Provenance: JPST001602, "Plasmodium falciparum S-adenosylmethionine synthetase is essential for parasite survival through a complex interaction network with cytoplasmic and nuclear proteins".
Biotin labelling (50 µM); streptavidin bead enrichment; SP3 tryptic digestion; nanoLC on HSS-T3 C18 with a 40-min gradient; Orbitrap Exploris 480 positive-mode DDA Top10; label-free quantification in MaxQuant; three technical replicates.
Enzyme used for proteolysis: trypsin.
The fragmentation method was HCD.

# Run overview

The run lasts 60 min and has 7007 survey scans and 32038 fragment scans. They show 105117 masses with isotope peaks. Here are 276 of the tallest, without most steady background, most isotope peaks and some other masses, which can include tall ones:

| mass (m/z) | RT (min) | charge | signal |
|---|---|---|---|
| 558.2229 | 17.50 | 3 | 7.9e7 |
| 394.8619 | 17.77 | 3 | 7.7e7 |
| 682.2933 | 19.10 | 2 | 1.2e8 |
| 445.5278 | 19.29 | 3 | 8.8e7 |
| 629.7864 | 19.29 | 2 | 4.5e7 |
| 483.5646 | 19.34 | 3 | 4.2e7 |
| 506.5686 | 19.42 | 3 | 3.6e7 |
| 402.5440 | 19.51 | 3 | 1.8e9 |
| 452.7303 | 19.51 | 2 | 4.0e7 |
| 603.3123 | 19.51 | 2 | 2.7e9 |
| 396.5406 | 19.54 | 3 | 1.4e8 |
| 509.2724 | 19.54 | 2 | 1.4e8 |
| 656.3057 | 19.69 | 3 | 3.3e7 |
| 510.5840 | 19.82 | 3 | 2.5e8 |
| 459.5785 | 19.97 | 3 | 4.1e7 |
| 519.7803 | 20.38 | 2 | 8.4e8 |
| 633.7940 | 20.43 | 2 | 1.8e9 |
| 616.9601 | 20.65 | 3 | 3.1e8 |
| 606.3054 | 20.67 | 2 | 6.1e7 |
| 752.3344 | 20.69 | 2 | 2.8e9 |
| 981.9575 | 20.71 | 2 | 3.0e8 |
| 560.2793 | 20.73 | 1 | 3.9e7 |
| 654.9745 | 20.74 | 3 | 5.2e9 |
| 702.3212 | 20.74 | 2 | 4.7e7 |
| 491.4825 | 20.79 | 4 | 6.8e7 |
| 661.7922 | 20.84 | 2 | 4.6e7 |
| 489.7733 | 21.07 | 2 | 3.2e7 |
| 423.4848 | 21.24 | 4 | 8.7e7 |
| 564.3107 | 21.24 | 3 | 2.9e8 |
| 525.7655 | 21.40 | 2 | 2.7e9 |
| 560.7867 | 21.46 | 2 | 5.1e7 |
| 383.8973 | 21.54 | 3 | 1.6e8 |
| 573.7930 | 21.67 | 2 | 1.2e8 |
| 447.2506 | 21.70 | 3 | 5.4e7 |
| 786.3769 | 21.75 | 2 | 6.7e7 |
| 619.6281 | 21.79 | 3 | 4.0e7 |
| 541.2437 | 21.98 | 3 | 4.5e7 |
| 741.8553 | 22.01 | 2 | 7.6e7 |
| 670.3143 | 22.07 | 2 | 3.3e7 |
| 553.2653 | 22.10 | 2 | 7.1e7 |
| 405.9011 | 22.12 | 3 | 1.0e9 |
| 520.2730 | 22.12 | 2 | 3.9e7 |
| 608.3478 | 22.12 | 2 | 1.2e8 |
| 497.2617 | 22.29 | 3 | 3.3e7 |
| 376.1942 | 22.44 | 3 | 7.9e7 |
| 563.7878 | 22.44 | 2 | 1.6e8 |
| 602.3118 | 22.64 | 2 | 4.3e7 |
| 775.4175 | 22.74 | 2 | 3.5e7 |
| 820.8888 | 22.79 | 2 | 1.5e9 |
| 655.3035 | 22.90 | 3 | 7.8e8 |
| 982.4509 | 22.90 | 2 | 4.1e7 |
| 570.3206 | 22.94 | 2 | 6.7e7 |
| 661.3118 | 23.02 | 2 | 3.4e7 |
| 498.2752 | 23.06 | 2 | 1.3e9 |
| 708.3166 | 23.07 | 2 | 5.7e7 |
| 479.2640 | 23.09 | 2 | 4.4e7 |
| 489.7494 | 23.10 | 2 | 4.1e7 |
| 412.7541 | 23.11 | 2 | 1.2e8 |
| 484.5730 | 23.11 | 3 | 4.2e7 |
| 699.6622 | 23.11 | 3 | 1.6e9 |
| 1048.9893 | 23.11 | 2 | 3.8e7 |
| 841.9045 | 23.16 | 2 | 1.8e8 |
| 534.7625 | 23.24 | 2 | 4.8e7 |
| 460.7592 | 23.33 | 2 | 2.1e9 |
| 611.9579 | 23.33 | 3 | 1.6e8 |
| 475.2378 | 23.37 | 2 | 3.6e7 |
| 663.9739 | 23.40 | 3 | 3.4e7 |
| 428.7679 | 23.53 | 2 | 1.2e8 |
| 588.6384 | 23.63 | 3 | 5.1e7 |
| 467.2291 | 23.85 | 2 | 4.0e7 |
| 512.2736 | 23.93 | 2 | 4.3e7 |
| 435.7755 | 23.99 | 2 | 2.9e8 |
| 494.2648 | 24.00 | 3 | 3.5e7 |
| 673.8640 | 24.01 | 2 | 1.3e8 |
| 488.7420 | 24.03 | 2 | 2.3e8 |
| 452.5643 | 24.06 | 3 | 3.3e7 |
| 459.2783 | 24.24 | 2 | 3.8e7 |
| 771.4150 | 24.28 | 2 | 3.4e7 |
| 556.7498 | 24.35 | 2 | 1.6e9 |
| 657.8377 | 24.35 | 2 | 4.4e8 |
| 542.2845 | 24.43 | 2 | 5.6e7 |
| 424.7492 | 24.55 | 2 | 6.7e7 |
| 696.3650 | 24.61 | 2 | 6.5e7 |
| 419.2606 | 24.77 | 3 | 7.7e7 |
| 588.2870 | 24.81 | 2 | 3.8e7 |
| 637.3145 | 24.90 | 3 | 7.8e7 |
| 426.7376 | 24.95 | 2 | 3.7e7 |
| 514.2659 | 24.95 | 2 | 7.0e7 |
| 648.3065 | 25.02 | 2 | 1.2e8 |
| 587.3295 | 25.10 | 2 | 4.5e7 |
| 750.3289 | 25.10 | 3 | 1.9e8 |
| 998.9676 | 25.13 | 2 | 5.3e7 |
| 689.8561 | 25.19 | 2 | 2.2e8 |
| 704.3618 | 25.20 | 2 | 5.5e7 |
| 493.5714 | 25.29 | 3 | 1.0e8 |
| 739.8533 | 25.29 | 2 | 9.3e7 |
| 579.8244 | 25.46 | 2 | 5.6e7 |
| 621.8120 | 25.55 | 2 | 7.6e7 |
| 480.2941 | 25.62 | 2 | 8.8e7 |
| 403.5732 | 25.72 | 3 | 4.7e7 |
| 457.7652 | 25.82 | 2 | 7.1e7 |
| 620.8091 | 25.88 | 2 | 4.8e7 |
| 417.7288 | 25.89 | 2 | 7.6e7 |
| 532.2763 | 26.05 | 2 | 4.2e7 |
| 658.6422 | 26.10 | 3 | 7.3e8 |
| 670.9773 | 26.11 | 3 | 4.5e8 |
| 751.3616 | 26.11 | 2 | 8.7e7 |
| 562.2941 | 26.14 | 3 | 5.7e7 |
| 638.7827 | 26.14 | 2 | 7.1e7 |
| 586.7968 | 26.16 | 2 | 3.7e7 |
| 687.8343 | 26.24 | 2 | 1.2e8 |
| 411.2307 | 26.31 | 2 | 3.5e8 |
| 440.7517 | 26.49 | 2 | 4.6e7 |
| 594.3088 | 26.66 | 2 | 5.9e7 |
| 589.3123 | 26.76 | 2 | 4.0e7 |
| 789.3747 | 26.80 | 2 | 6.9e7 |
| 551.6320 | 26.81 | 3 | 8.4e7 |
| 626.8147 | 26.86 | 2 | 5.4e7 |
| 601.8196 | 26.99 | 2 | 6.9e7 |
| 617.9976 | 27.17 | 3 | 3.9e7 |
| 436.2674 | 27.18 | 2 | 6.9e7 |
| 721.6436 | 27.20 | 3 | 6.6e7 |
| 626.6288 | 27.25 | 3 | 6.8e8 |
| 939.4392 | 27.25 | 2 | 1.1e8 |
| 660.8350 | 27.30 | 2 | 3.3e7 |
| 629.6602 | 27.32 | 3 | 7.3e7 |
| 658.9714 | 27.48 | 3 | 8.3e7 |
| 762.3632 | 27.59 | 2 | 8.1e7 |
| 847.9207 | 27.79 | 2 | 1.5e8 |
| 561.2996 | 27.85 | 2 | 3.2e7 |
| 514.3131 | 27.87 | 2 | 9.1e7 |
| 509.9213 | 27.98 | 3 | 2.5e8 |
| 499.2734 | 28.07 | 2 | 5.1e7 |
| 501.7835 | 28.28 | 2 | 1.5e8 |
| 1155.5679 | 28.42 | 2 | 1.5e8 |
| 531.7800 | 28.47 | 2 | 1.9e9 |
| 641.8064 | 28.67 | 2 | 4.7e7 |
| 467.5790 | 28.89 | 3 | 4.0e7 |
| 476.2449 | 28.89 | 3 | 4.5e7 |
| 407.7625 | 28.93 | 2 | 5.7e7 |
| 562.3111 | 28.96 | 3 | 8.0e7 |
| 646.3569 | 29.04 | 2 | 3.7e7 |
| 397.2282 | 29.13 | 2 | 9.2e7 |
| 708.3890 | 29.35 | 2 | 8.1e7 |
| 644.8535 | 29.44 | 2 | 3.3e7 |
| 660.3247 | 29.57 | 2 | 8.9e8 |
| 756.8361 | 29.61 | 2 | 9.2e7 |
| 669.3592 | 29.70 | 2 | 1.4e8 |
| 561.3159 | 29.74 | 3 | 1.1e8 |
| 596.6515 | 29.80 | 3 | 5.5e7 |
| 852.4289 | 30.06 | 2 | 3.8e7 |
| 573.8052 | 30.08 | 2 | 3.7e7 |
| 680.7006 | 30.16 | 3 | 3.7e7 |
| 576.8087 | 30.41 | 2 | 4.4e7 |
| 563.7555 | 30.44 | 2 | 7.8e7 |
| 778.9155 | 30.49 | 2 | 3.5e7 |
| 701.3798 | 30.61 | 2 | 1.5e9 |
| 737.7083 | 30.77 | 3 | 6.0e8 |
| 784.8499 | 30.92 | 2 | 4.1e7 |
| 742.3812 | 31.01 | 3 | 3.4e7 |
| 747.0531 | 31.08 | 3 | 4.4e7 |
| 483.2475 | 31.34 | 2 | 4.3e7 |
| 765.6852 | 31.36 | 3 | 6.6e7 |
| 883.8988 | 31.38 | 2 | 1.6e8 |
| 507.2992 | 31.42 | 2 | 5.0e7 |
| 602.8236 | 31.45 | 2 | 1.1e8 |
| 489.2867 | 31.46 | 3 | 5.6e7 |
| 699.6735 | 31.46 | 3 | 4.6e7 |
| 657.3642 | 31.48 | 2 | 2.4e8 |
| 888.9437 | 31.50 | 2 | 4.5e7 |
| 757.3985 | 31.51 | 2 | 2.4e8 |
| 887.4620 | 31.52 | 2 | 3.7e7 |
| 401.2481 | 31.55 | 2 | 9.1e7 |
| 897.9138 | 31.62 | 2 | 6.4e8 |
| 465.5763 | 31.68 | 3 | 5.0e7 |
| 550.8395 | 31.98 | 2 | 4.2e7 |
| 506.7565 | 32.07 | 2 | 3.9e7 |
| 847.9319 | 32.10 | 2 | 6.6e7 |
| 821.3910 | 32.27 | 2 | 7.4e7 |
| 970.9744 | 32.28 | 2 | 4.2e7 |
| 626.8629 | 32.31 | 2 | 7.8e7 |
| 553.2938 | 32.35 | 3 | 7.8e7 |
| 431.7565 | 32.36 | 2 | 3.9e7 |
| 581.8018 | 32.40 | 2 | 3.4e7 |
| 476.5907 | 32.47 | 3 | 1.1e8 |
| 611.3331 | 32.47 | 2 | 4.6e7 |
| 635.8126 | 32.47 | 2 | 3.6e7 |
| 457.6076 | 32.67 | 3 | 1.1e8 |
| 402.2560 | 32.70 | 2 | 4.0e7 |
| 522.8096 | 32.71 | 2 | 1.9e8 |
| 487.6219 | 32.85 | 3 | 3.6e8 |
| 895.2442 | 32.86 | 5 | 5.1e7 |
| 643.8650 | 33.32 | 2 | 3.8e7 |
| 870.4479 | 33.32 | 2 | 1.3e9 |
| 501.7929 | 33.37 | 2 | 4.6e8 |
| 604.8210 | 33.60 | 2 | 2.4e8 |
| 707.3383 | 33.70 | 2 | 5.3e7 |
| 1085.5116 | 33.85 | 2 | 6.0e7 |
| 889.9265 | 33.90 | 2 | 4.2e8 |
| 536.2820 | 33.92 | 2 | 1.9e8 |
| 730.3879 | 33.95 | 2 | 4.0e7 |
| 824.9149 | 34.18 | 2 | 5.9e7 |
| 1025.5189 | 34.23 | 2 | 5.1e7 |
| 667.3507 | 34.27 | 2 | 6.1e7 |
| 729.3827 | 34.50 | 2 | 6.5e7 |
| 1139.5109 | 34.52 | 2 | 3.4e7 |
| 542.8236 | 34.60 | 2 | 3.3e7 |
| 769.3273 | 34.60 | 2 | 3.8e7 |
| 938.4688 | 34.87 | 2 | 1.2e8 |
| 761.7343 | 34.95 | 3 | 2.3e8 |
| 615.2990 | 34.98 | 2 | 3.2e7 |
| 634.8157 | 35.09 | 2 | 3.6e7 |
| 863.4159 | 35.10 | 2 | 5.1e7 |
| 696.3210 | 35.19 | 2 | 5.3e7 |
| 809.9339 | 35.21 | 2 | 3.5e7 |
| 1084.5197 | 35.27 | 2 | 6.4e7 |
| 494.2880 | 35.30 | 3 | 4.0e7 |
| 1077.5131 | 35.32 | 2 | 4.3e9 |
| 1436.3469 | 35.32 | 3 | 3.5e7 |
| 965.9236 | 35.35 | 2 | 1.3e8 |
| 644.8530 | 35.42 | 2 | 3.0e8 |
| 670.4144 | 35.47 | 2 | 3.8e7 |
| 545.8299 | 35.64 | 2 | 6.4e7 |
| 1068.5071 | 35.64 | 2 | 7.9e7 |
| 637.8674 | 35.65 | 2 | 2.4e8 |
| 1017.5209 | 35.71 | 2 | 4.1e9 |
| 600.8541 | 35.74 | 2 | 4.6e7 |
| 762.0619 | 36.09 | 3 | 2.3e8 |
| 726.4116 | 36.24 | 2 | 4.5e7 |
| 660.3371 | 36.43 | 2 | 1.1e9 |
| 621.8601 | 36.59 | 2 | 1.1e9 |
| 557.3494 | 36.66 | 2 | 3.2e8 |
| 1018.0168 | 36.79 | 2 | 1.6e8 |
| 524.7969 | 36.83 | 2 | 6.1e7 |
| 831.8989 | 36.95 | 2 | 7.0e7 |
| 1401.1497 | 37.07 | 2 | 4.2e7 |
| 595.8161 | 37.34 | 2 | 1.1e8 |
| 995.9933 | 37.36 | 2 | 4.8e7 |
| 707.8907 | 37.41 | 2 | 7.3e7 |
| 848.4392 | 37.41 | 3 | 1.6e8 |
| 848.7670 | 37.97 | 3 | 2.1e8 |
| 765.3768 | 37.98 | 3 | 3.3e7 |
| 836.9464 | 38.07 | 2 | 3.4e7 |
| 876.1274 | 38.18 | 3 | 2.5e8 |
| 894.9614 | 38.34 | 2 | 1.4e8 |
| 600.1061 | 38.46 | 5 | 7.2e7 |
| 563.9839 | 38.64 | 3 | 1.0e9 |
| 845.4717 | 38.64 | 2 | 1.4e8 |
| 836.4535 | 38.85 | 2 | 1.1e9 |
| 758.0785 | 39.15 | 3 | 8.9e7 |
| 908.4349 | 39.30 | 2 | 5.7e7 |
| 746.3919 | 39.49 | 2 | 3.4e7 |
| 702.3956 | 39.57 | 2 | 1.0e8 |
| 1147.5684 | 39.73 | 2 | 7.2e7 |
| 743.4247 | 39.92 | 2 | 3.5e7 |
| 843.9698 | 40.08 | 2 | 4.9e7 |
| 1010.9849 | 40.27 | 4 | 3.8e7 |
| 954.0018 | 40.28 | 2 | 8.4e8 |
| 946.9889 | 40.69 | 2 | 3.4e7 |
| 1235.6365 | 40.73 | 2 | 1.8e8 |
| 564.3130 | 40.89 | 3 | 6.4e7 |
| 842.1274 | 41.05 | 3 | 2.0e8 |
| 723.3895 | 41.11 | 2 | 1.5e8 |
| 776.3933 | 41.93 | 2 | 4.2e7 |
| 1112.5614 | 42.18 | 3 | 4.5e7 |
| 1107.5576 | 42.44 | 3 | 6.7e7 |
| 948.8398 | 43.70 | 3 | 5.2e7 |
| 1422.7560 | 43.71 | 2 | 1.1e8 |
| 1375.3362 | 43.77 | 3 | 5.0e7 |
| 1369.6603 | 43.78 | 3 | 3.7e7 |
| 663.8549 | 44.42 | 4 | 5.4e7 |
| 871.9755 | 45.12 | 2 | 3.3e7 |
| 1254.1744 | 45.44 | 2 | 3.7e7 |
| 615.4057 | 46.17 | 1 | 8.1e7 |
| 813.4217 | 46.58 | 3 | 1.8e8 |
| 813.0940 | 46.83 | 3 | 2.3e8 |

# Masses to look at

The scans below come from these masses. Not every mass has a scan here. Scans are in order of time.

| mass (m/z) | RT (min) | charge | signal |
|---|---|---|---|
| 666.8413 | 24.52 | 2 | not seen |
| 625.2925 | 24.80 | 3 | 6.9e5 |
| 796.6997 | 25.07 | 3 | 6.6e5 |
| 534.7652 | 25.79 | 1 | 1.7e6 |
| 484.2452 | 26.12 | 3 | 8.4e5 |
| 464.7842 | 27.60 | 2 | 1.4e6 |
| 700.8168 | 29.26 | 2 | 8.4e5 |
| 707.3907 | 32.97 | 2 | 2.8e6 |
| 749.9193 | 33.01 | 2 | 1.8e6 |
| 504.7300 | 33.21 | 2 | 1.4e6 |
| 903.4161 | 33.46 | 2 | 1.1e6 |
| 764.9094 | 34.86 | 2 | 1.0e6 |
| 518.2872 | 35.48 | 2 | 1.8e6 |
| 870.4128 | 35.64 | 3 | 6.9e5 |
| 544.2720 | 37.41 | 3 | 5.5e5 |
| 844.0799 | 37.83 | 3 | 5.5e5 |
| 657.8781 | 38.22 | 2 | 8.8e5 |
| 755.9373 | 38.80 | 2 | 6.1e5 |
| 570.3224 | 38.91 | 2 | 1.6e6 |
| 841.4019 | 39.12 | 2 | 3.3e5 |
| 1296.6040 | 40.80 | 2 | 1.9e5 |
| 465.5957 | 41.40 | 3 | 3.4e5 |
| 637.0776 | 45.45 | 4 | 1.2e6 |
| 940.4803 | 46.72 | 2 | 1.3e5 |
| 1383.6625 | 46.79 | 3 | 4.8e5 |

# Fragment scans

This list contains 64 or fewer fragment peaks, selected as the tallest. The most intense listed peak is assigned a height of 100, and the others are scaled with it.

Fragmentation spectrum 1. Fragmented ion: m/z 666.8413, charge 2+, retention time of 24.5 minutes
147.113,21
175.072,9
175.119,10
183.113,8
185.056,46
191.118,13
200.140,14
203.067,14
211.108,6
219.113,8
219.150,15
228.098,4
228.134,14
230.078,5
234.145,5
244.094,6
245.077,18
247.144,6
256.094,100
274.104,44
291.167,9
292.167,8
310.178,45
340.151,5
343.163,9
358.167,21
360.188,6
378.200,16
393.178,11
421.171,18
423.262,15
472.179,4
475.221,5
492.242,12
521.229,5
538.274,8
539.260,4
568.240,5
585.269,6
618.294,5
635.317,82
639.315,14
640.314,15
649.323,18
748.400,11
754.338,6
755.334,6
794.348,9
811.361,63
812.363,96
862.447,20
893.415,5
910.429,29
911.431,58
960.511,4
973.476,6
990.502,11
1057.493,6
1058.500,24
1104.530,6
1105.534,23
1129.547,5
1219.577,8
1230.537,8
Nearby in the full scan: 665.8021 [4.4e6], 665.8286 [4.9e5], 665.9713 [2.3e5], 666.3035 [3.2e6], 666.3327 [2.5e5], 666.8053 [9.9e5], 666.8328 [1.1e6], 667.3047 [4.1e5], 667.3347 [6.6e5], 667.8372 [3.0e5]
Match: INDQNIPSFER
Reliability: highly likely
Fragment matches: 175.119 y1, 200.140 a2, 211.108 b2-NH3, 228.134 b2, 343.163 b3, 472.179 internal-NDQN, 568.240 b5-NH3, 585.269 b5, 618.294 y5-NH3, 635.317 y5, 748.400 y6, 862.447 y7, 973.476 y8-NH3, 990.502 y8, 1105.534 y9, 1219.577 y10

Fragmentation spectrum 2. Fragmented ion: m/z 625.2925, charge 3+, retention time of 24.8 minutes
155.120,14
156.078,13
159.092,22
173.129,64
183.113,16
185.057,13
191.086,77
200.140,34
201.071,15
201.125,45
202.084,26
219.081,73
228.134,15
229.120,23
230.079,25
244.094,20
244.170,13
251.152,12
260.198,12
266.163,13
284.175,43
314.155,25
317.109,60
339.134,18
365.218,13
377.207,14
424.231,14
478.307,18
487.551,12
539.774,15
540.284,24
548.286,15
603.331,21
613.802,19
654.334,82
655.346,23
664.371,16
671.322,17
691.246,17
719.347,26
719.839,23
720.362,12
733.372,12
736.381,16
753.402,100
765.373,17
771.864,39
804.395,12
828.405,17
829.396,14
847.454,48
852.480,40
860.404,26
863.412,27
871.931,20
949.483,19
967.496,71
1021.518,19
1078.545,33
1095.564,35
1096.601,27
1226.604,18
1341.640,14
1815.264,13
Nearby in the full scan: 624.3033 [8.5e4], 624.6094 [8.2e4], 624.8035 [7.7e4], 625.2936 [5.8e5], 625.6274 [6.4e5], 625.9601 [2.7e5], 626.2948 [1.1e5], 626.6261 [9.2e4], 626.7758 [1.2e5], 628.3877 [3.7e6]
Match: MSISNDMQDVVNQQHK
Reliability: almost certain
Fragment matches: 173.129 internal-SI-CO, 183.113 internal-SI-H2O, 191.086 a2, 201.071 b2-H2O, 201.125 internal-SI, 202.084 internal-SN, 219.081 b2, 230.079 internal-ND, 244.094 internal-QD, 266.163 y2-H2O, 284.175 y2, 314.155 b3-H2O, 377.207 y6^2, 539.774 y9-NH3^2, 540.284 y4, 548.286 y9^2, 613.802 y10^2, 654.334 y5, 671.322 y11^2, 719.347 y12-H2O^2, 719.839 y12-NH3^2, 736.381 y6-NH3, 753.402 y6, 771.864 y13^2, 828.405 y14^2, 852.480 y7, 863.412 y15-NH3^2, 871.931 y15^2, 949.483 y8-H2O, 967.496 y8, 1078.545 y9-NH3, 1095.564 y9, 1226.604 y10, 1341.640 y11

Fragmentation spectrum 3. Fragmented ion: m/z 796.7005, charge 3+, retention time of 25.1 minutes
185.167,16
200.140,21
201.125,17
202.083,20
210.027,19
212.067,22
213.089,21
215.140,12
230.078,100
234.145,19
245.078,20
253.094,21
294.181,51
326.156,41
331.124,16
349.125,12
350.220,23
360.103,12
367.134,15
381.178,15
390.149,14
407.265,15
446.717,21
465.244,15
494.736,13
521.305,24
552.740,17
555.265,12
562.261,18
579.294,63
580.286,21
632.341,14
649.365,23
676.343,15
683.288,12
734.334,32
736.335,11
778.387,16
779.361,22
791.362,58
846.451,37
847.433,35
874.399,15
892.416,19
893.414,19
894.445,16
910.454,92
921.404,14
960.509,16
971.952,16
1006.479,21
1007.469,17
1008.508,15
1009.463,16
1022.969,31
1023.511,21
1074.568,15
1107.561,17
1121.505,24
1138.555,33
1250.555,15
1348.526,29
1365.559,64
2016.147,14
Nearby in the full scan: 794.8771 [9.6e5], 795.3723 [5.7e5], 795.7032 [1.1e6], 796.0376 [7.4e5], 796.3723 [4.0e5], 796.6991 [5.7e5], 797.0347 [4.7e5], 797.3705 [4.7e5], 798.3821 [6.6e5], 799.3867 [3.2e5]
Match: IVHDNPDTNDEDINM(+15.99)QNLFK
Reliability: almost certain
Fragment matches: 185.167 a2, 202.083 internal-DN-CO, 213.089 internal-PD, 230.078 internal-DN, 245.078 internal-DE, 253.094 internal-HD, 294.181 y2, 331.124 internal-DTN, 350.220 b3, 360.103 internal-DED, 367.134 internal-HDN, 407.265 y3, 446.717 b8^2, 465.244 b4, 494.736 b9-H2O^2, 521.305 y4, 552.740 b10-NH3^2, 562.261 b5-NH3, 579.294 b5, 632.341 y5-NH3, 649.365 y5, 676.343 b6, 683.288 b12^2, 779.361 y6-NH3, 791.362 b7, 846.451 y7-CH4SO, 874.399 b8-H2O, 892.416 b8, 893.414 y7-NH3, 910.454 y7, 1023.511 y8, 1121.505 b10, 1138.555 y9, 1250.555 y10-NH3, 1348.526 b12-NH3, 1365.559 b12

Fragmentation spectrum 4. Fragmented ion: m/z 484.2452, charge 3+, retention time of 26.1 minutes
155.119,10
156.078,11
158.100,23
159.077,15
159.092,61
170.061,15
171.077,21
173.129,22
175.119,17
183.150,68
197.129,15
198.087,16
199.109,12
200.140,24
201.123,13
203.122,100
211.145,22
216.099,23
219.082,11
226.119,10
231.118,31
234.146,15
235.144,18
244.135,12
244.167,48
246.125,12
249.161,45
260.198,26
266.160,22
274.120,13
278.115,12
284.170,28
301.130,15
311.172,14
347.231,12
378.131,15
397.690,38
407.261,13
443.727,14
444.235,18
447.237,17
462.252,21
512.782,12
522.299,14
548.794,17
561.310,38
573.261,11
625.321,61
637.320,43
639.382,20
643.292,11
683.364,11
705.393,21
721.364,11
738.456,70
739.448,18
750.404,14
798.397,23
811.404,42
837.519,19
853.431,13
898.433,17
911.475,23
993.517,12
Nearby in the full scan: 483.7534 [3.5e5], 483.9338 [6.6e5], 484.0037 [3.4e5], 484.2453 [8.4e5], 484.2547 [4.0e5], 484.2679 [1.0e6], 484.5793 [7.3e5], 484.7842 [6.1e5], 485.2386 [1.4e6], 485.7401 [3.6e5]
Match: TNDKNQIDDFLK
Reliability: highly likely
Fragment matches: 198.087 b2-H2O, 216.099 b2, 260.198 y2, 407.261 y3, 522.299 y4, 573.261 b5, 637.320 y5, 750.404 y6

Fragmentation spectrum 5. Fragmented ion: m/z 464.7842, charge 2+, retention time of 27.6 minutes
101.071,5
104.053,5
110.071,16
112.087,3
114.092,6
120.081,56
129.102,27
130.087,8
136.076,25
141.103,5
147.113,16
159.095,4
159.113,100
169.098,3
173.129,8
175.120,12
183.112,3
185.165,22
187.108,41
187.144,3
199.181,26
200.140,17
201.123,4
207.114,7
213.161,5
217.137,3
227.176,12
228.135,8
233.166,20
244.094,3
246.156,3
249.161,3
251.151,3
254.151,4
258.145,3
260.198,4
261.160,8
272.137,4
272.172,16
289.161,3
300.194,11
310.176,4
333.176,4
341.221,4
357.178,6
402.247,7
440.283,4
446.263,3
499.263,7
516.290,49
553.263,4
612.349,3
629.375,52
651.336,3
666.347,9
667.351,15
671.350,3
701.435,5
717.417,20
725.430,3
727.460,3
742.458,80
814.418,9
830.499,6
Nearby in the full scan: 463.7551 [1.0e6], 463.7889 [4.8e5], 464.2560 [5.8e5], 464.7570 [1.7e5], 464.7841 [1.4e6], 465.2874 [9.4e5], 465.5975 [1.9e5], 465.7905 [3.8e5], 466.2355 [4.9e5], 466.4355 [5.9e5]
Match: SVLLNLNR
Reliability: almost certain
Fragment matches: 112.087 imm(R-NH3), 159.113 a2, 169.098 b2-H2O, 175.120 y1, 187.108 b2, 199.181 internal-LL-CO, 200.140 internal-LN-CO, 227.176 internal-LL, 228.135 internal-LN, 272.137 y2-NH3, 289.161 y2, 300.194 b3, 341.221 internal-LLN, 402.247 y3, 499.263 y4-NH3, 516.290 y4, 612.349 y5-NH3, 629.375 y5, 725.430 y6-NH3, 742.458 y6
Probably mixed in: VLGTILGEK (2+), giving 147.113 y1, 213.161 b2, 333.176 y3, 446.263 y4, 717.417 y7, 830.499 y8

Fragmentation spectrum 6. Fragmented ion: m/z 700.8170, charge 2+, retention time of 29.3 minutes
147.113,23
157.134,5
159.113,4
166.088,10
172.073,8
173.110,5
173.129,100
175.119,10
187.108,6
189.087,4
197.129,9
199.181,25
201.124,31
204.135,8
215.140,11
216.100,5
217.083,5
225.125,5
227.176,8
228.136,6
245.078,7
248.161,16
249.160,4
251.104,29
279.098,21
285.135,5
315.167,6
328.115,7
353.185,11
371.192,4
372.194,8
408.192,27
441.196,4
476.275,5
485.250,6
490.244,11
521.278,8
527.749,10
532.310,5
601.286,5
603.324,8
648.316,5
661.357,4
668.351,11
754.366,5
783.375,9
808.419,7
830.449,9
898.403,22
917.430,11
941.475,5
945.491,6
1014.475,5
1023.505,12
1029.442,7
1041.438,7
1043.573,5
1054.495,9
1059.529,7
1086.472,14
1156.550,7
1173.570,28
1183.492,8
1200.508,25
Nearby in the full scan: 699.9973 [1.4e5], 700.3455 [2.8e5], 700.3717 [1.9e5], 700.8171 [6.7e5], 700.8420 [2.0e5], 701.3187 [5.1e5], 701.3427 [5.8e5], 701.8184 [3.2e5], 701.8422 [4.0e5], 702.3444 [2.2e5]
Match: SINGMDDFIC(+57.02)TK
Reliability: almost certain
Fragment matches: 147.113 y1, 172.073 internal-NG, 173.129 a2, 201.124 b2, 228.136 internal-IN, 248.161 y2, 315.167 b3, 372.194 b4, 408.192 y3, 441.196 y7-NH3^2, 521.278 y4, 668.351 y5, 783.375 y6, 898.403 y7, 1029.442 y8, 1086.472 y9, 1183.492 y10-NH3, 1200.508 y10
Probably mixed in: SLFHYYDDLTK (2+), giving 476.275 y4, 485.250 b4, 648.316 b5, 754.366 y6, 917.430 y7, 1041.438 b8, 1054.495 y8

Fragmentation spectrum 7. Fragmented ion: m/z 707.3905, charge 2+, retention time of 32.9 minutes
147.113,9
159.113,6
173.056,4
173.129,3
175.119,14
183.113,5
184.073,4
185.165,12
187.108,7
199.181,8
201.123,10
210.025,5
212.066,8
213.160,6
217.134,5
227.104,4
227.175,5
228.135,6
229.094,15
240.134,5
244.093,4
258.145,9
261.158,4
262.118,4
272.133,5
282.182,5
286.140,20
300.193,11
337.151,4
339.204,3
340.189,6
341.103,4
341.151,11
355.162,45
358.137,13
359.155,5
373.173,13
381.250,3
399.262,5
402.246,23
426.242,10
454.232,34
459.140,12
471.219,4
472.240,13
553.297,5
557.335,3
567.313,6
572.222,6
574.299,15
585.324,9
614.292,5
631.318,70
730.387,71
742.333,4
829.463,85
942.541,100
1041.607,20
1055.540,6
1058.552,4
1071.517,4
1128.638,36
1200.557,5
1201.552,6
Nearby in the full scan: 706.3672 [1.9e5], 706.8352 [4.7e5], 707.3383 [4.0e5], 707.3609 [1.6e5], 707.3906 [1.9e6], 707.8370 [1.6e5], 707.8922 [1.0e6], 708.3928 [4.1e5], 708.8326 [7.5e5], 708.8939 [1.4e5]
Match: DGISVIVVGGDINR
Reliability: almost certain
Fragment matches: 159.113 internal-SV-CO, 173.056 b2, 173.129 internal-IS-CO, 175.119 y1, 183.113 internal-IS-H2O, 185.165 internal-VI-CO, 187.108 internal-SV, 201.123 internal-IS, 213.160 internal-VI, 228.135 internal-IN, 258.145 a3, 272.133 y2-NH3, 282.182 internal-ISV-H2O, 286.140 b3, 300.193 internal-ISV, 355.162 b4-H2O, 373.173 b4, 399.262 internal-SVIV, 402.246 y3, 454.232 b5-H2O, 472.240 b5, 567.313 b6-H2O, 574.299 y5, 585.324 b6, 614.292 y6-NH3, 631.318 y6, 730.387 y7, 942.541 y9, 1041.607 y10, 1128.638 y11

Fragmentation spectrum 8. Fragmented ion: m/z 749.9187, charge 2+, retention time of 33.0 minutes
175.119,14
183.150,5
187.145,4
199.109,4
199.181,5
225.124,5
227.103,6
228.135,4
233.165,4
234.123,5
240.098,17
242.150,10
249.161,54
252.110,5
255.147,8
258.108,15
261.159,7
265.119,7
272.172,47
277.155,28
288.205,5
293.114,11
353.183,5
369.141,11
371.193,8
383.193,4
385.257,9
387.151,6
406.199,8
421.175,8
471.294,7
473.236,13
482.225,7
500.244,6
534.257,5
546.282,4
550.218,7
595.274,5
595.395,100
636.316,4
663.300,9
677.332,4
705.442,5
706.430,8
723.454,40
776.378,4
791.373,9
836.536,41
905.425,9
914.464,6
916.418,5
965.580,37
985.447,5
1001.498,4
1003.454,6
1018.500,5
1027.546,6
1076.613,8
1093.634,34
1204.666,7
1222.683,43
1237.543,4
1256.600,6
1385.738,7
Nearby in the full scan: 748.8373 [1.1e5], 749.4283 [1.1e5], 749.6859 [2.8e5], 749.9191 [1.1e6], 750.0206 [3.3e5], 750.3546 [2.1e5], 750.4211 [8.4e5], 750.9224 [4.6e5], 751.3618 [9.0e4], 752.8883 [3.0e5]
Match: IYEQELQPLLPR
Reliability: almost certain
Fragment matches: 175.119 y1, 240.098 internal-EQ-H2O, 242.150 internal-LQ, 249.161 a2, 255.147 y2-NH3, 258.108 internal-EQ, 265.119 internal-YE-CO, 272.172 y2, 277.155 b2, 293.114 internal-YE, 353.183 internal-QEL-H2O, 369.141 internal-EQE-H2O, 371.193 internal-QEL, 385.257 y3, 387.151 internal-EQE, 406.199 b3, 421.175 internal-YEQ, 534.257 b4, 550.218 internal-YEQE, 595.395 y5, 663.300 b5, 706.430 y6-NH3, 723.454 y6, 776.378 b6, 836.536 y7, 965.580 y8, 1001.498 b8, 1076.613 y9-NH3, 1093.634 y9, 1204.666 y10-H2O, 1222.683 y10, 1385.738 y11

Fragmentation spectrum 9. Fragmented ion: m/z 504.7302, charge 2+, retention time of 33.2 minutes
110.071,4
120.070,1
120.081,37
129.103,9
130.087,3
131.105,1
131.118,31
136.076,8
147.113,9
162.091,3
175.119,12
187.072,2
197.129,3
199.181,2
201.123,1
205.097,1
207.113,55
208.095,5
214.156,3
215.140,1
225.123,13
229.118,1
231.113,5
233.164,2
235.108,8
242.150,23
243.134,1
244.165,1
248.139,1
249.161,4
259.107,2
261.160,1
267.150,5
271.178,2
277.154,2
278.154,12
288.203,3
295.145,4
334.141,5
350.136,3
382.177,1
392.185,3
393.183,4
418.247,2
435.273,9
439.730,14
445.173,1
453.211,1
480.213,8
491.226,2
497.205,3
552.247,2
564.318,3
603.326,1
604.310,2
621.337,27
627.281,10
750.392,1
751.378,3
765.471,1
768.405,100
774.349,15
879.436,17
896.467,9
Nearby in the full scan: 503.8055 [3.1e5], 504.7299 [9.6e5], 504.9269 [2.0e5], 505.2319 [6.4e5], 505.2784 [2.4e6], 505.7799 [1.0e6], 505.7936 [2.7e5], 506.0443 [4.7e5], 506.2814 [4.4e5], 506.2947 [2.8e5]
Match: SFFFSDMK
Reliability: almost certain
Fragment matches: 120.081 imm(F), 129.103 y1-H2O, 130.087 y1-NH3, 147.113 y1, 207.113 a2, 235.108 b2, 278.154 y2, 350.136 internal-FSD, 382.177 b3, 393.183 y3, 480.213 y4, 497.205 internal-FFSD, 627.281 y5, 774.349 y6
Probably mixed in: LQFGEFIR (2+), giving 175.119 y1, 242.150 b2, 288.203 y2, 435.273 y3, 564.318 y4, 621.337 y5, 768.405 y6, 896.467 y7

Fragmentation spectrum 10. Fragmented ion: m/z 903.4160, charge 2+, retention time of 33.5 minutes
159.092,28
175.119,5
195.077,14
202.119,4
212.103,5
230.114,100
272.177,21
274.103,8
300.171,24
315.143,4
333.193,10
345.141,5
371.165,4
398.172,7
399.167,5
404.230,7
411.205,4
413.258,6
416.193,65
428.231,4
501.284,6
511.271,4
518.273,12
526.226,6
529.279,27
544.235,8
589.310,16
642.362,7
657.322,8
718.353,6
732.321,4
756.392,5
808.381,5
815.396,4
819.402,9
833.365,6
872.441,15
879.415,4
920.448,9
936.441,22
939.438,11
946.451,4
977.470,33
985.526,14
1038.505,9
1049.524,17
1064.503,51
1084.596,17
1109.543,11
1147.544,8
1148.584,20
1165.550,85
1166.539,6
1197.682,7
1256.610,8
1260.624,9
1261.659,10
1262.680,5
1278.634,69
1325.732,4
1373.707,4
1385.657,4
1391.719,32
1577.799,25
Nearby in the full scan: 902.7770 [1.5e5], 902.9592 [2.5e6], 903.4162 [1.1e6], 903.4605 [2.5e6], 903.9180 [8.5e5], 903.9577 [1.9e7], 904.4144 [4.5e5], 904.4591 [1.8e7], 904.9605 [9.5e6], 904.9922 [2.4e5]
Match: FGSEEFAVNEYNIMR
Reliability: highly likely
Fragment matches: 175.119 y1, 939.438 y7, 1038.505 y8, 1109.543 y9, 1256.610 y10, 1385.657 y11
Probably mixed in: TGDAAQIVIGAGINM(+15.99)AMR (2+), giving 274.103 b3, 345.141 b4, 544.235 b6, 657.322 b7, 756.392 b8, 808.381 y7, 879.415 y8, 936.441 y9, 1049.524 y10

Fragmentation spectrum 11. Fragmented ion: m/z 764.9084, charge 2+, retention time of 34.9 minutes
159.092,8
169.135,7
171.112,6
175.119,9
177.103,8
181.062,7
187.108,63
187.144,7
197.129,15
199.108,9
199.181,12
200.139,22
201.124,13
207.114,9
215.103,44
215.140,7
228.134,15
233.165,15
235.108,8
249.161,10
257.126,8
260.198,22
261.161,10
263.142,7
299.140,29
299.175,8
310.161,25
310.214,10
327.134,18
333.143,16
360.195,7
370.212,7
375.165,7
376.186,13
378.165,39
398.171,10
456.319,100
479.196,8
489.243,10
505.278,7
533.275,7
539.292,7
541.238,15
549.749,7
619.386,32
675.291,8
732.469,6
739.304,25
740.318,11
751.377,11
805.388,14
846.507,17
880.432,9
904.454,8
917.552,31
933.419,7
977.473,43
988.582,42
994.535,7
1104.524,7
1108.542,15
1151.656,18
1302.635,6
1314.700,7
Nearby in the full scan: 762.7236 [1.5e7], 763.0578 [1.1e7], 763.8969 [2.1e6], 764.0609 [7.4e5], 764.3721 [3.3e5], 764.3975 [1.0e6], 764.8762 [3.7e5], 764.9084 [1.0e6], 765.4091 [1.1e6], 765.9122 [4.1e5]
Match: DVYYAANIYPVLK
Reliability: almost certain
Fragment matches: 169.135 internal-PV-CO, 187.108 a2, 197.129 internal-PV, 200.139 internal-NI-CO, 207.114 internal-YA-CO, 215.103 b2, 228.134 internal-NI, 235.108 internal-YA, 257.126 internal-AAN, 260.198 y2, 263.142 internal-VY, 299.140 internal-YY-CO, 299.175 internal-ANI, 310.214 internal-PVL, 327.134 internal-YY, 360.195 internal-YPV, 370.212 internal-AANI, 378.165 b3, 398.171 internal-YYA, 456.319 y4, 541.238 b4, 619.386 y5, 732.469 y6, 846.507 y7, 917.552 y8, 988.582 y9, 1151.656 y10, 1314.700 y11

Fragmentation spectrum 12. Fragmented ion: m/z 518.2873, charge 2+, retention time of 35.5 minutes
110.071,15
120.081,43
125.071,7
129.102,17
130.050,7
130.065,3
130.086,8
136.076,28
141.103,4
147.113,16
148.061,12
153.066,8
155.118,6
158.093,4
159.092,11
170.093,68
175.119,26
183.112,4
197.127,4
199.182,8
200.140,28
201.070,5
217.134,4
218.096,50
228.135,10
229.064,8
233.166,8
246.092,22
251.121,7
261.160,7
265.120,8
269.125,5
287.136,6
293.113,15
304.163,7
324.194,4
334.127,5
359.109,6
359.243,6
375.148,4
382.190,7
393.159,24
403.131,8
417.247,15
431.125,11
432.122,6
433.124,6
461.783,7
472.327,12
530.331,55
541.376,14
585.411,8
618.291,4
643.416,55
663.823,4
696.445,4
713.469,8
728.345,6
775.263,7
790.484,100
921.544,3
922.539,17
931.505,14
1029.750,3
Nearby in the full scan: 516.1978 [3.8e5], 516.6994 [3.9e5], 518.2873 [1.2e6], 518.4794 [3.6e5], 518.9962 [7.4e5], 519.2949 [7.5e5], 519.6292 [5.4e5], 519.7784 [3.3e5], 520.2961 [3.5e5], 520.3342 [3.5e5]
Match: NMFILIER
Reliability: almost certain
Fragment matches: 120.081 imm(F), 158.093 y1-NH3, 175.119 y1, 218.096 a2, 229.064 b2-NH3, 233.166 internal-FI-CO, 246.092 b2, 261.160 internal-FI, 287.136 y2-NH3, 304.163 y2, 375.148 b3-H2O, 393.159 b3, 417.247 y3, 530.331 y4, 643.416 y5, 790.484 y6

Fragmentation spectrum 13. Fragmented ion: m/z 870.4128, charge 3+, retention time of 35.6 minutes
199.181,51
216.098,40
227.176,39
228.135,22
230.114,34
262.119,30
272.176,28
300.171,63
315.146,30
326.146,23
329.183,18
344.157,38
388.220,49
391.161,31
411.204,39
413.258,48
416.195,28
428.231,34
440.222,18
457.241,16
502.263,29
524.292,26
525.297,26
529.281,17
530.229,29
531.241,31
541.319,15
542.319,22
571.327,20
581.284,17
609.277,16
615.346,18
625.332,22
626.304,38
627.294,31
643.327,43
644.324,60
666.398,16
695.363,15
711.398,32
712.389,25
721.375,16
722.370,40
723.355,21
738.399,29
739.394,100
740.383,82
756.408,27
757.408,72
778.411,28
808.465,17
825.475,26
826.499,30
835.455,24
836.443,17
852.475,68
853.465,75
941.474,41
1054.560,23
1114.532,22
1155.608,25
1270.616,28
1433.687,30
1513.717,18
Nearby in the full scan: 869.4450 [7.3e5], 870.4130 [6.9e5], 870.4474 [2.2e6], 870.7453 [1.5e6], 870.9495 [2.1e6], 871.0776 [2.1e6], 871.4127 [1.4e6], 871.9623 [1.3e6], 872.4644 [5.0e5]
Match: FNEIEEDVSIYGVFDGHGGPNVSK
Reliability: about even
Fragment matches: 262.119 b2, 391.161 b3, 627.294 y13-NH3^2, 1114.532 y11, 1270.616 y13, 1433.687 y14
Probably mixed in: LLDNETLYYLNPSGK (2+), giving 227.176 b2, 388.220 y4, 502.263 y5, 615.346 y6, 778.411 y7, 941.474 y8, 1054.560 y9, 1155.608 y10, 1513.717 y13

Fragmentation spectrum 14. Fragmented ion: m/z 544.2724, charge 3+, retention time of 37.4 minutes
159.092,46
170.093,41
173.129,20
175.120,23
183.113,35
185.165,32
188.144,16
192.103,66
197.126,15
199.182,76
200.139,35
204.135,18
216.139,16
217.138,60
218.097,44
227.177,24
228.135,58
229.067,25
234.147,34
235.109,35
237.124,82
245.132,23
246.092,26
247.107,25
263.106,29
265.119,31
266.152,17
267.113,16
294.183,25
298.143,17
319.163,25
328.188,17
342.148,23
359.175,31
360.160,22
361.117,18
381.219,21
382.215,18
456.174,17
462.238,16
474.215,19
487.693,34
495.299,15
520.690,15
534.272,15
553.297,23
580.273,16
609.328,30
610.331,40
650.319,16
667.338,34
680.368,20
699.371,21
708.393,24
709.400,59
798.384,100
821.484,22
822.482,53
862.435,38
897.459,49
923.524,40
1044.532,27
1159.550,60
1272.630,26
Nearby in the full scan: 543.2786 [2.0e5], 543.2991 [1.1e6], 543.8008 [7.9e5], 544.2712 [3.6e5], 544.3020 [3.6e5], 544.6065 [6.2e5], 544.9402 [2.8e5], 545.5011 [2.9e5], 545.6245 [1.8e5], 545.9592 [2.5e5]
Match: INMLDFVMNDYKK
Reliability: almost certain
Fragment matches: 200.139 a2, 228.135 b2, 342.148 b3-NH3, 359.175 b3, 360.160 internal-MLD, 361.117 internal-MND, 553.297 y4, 580.273 y9^2, 650.319 y5-NH3, 667.338 y5, 798.384 y6, 897.459 y7, 1044.532 y8, 1159.550 y9, 1272.630 y10

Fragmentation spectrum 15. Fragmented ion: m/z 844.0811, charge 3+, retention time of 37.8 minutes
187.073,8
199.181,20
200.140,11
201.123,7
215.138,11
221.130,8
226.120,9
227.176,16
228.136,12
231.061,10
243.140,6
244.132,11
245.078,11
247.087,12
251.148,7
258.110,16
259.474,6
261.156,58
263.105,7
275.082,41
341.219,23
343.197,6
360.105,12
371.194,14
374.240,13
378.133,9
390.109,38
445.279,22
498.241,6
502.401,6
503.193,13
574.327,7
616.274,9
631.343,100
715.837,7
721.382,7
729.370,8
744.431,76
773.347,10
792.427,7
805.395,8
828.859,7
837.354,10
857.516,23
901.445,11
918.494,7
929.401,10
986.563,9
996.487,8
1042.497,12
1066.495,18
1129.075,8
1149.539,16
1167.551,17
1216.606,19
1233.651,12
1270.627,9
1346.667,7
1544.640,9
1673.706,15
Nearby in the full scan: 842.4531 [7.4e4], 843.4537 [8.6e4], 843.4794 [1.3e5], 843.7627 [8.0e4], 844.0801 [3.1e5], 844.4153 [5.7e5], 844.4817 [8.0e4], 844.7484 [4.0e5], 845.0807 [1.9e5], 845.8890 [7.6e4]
Match: NC(+57.02)DILIHEATFDDELLGEAINK
Reliability: almost certain
Fragment matches: 187.073 internal-GE, 199.181 internal-IL-CO, 200.140 internal-IN-CO, 227.176 internal-IL, 228.136 internal-IN, 231.061 internal-DD, 244.132 y2-NH3, 245.078 internal-DE, 247.087 a2, 258.110 internal-GEA, 261.156 y2, 263.105 internal-FD, 275.082 b2, 360.105 internal-DDE, 371.194 internal-LGEA, 374.240 y3, 378.133 internal-FDD, 390.109 b3, 445.279 y4, 498.241 b8^2, 503.193 b4, 574.327 y5, 616.274 b5, 631.343 y6, 729.370 b6, 744.431 y7, 828.859 b14-NH3^2, 837.354 b14^2, 857.516 y8, 901.445 y16^2, 986.563 y9, 1066.495 b9, 1149.539 b10-H2O, 1167.551 b10, 1216.606 y11, 1346.667 y12-NH3, 1544.640 b13, 1673.706 b14

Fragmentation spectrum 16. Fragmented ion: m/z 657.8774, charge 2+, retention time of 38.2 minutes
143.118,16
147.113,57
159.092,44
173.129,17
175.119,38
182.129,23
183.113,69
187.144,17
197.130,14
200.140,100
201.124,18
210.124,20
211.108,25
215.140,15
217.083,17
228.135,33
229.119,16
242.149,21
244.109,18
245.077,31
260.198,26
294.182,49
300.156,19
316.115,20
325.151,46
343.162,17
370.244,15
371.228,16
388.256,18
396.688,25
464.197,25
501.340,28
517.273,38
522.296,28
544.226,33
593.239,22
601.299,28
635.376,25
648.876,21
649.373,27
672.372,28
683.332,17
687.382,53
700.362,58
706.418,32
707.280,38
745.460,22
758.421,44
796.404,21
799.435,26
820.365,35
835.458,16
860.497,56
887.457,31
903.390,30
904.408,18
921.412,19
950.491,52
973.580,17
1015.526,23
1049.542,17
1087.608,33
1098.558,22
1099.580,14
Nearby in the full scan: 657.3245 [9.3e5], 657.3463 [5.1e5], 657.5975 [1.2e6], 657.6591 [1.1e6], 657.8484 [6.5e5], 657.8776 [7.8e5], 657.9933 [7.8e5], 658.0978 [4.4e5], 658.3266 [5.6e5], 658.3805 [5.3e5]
Match: QVNIDMIIQLK
Reliability: almost certain
Fragment matches: 147.113 y1, 200.140 a2, 210.124 b2-H2O, 211.108 b2-NH3, 228.135 b2, 260.198 y2, 325.151 b3-NH3, 343.162 internal-NID, 370.244 y3-H2O, 371.228 y3-NH3, 388.256 y3, 501.340 y4, 648.876 precursor-H2O^2, 649.373 precursor-NH3^2, 745.460 y6, 796.404 b7-H2O, 860.497 y7, 973.580 y8, 1087.608 y9
Probably mixed in: YYHENLTVDEALDIFK (3+), giving 294.182 y2, 464.197 b3, 522.296 y4, 593.239 b4, 635.376 y5, 706.418 y6, 707.280 b5, 820.365 b6, 835.458 y7, 921.412 b7, 950.491 y8

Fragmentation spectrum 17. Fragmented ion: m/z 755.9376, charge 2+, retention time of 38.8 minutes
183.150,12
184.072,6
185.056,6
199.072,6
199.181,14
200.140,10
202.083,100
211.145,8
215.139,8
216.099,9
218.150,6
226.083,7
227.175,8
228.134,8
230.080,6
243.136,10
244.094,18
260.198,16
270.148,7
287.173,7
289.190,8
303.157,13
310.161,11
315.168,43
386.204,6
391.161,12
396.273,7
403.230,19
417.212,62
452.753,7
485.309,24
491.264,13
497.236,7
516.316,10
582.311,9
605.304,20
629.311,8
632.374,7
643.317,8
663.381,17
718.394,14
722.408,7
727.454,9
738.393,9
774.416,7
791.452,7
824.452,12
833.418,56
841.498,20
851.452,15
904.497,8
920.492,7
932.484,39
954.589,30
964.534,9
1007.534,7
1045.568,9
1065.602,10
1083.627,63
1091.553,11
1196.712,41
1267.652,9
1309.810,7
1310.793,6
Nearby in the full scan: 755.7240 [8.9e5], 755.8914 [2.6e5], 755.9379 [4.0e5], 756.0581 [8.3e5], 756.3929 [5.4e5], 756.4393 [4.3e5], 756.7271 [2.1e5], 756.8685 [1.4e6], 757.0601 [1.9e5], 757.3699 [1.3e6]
Match: SNIIELNK(+226.08)LLK
Reliability: highly likely
Fragment matches: 184.072 b2-H2O, 185.056 b2-NH3, 202.083 b2, 260.198 y2, 287.173 a3, 315.168 b3, 582.311 internal-LNK(+226.08), 727.454 y4, 841.498 y5, 954.589 y6, 1083.627 y7, 1196.712 y8

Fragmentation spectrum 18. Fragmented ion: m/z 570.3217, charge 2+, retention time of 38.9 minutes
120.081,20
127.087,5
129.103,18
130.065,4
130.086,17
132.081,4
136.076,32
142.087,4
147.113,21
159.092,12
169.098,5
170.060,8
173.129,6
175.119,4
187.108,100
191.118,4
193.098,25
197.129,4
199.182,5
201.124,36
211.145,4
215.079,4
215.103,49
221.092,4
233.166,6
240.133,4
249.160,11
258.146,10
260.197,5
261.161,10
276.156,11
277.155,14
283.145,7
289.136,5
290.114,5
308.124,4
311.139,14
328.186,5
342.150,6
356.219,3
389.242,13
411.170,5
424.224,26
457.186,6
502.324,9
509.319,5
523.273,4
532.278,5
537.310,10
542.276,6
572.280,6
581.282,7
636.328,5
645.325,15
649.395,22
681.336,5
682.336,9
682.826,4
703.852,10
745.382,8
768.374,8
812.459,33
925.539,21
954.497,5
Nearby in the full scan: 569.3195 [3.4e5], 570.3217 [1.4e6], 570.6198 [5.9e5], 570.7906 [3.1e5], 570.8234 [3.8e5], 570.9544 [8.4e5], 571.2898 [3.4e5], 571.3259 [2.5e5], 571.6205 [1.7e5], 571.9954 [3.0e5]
Match: DVIYFLIEK
Reliability: almost certain
Fragment matches: 120.081 imm(F), 129.103 y1-H2O, 130.086 y1-NH3, 136.076 imm(Y), 147.113 y1, 187.108 a2, 215.103 b2, 233.166 internal-FL-CO, 249.160 internal-IY-CO, 258.146 y2-H2O, 261.161 internal-FL, 276.156 y2, 277.155 internal-IY, 283.145 internal-YF-CO, 311.139 internal-YF, 328.186 b3, 356.219 internal-LIE, 389.242 y3, 424.224 internal-IYF, 502.324 y4, 537.310 internal-IYFL, 649.395 y5, 812.459 y6, 925.539 y7

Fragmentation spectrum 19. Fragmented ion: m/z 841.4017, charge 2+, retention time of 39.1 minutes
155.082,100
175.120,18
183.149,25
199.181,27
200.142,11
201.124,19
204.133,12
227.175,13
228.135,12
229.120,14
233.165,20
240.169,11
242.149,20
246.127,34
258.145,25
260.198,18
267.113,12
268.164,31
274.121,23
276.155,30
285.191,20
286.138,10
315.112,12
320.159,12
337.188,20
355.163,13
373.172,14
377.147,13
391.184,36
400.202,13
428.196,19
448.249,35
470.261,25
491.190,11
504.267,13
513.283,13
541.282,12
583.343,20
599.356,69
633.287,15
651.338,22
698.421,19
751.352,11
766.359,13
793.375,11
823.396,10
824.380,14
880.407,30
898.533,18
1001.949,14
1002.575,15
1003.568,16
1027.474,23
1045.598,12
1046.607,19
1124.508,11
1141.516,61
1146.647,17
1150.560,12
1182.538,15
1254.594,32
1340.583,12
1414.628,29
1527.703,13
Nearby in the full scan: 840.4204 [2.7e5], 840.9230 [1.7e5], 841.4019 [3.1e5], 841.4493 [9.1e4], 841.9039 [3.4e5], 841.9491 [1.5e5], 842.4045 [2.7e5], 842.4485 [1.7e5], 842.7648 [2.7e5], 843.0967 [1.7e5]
Match: GPLC(+57.02)INFNDFIDEK
Reliability: almost certain
Fragment matches: 155.082 b2, 240.169 a3, 258.145 y2-H2O, 268.164 b3, 276.155 y2, 373.172 y3-H2O, 377.147 internal-FND, 391.184 y3, 400.202 a4, 428.196 b4, 491.190 internal-NFND, 504.267 y4, 513.283 a5, 541.282 b5, 651.338 y5, 766.359 y6, 880.407 y7, 1027.474 y8, 1124.508 y9-NH3, 1141.516 y9, 1254.594 y10, 1414.628 y11, 1527.703 y12

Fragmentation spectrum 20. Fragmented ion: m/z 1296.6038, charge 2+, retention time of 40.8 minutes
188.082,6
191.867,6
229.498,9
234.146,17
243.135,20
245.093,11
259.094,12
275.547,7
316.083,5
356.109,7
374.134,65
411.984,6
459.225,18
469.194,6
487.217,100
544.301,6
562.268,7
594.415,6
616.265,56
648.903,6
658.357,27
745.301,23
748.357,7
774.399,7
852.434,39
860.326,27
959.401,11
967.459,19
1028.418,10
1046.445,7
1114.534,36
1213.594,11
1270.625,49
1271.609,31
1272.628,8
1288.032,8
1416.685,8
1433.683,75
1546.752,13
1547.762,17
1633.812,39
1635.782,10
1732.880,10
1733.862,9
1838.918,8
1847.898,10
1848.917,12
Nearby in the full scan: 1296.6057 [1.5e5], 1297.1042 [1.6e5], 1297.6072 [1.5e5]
Match: FN(-17.03)EIEEDVSIYGVFDGHGGPNVSK
Reliability: more likely than not
Fragment matches: 234.146 y2, 243.135 internal-EI, 245.093 b2, 259.094 internal-EE, 374.134 b3, 459.225 a4, 469.194 internal-N(-17.03)EIE, 487.217 b4, 544.301 y5, 616.265 b5, 658.357 y7, 745.301 b6, 852.434 y9, 860.326 b7, 959.401 b8, 967.459 y10, 1028.418 b9-H2O, 1046.445 b9, 1114.534 y11, 1213.594 y12, 1270.625 y13, 1433.683 y14, 1546.752 y15, 1547.762 y15 iso1, 1633.812 y16, 1732.880 y17, 1847.898 y18

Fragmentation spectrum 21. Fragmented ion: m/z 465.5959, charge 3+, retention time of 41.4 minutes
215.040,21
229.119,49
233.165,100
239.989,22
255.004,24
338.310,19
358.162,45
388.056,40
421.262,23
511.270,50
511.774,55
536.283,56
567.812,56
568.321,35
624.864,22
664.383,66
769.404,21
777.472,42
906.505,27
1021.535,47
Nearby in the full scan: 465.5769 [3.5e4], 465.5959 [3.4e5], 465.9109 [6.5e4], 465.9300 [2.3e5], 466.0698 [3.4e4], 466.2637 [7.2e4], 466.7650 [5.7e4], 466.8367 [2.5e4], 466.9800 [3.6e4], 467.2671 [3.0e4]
Match: FLLDEIKDVFR
Reliability: almost certain
Fragment matches: 229.119 internal-LD, 233.165 a2, 358.162 internal-LDE, 421.262 y3, 511.270 y8^2, 511.774 y8^2 iso1, 536.283 y4, 567.812 y9^2, 664.383 y5, 777.472 y6, 906.505 y7, 1021.535 y8

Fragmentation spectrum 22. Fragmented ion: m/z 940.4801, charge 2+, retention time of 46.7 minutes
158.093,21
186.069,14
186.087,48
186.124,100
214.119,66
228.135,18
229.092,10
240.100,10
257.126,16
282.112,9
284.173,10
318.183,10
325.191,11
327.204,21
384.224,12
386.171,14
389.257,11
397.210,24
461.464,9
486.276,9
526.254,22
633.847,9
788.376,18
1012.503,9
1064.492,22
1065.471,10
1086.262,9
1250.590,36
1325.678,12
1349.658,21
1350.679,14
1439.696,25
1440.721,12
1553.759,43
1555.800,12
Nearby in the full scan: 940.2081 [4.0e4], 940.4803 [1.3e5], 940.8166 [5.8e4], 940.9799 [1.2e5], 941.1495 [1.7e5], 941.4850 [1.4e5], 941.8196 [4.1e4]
Match: NVIGFVSVFEYVESYK
Reliability: almost certain
Fragment matches: 186.124 a2, 214.119 b2, 318.183 internal-IGF, 327.204 b3, 384.224 b4, 397.210 y3, 526.254 y4, 788.376 y6, 1064.492 y8, 1250.590 y10, 1349.658 y11, 1553.759 y13

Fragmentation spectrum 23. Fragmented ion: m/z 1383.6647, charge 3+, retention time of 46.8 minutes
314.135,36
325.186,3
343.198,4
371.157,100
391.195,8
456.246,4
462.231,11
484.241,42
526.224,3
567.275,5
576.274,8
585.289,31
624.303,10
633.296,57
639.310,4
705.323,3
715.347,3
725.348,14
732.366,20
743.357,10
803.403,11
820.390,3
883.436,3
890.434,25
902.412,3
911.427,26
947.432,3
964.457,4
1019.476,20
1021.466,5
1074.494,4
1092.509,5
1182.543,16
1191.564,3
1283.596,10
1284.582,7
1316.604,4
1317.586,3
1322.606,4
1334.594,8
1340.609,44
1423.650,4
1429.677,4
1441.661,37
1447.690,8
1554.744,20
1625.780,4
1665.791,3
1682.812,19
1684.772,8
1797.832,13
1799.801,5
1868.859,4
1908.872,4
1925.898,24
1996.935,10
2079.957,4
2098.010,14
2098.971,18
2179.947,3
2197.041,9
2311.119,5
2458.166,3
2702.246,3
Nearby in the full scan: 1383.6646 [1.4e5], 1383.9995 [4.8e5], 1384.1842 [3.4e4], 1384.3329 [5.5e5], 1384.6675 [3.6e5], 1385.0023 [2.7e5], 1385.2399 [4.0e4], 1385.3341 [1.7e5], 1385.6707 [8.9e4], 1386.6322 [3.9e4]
Match: none found

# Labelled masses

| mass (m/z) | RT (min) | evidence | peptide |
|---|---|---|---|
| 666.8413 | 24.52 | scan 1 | INDQNIPSFER |
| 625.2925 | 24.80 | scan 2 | MSISNDMQDVVNQQHK |
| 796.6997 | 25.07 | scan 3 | IVHDNPDTNDEDINM(+15.99)QNLFK |
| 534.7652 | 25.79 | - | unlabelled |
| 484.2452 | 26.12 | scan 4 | TNDKNQIDDFLK |
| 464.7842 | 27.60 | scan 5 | SVLLNLNR |
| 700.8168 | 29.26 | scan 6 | SINGMDDFIC(+57.02)TK |
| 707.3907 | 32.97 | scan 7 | DGISVIVVGGDINR |
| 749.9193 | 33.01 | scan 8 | IYEQELQPLLPR |
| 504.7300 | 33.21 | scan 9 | SFFFSDMK |
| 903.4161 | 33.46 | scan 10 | FGSEEFAVNEYNIMR |
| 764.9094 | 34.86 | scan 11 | DVYYAANIYPVLK |
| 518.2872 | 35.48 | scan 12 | NMFILIER |
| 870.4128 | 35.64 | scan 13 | FNEIEEDVSIYGVFDGHGGPNVSK (uncertain) |
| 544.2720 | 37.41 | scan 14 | INMLDFVMNDYKK |
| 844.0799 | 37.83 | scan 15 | NC(+57.02)DILIHEATFDDELLGEAINK |
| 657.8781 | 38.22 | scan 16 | QVNIDMIIQLK |
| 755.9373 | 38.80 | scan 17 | SNIIELNK(+226.08)LLK |
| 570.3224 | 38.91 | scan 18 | DVIYFLIEK |
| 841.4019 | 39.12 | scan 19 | GPLC(+57.02)INFNDFIDEK |
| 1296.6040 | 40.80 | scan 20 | FN(-17.03)EIEEDVSIYGVFDGHGGPNVSK (uncertain) |
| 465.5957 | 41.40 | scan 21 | FLLDEIKDVFR |
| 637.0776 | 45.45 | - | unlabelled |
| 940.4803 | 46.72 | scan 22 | NVIGFVSVFEYVESYK |
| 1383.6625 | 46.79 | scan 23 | unlabelled |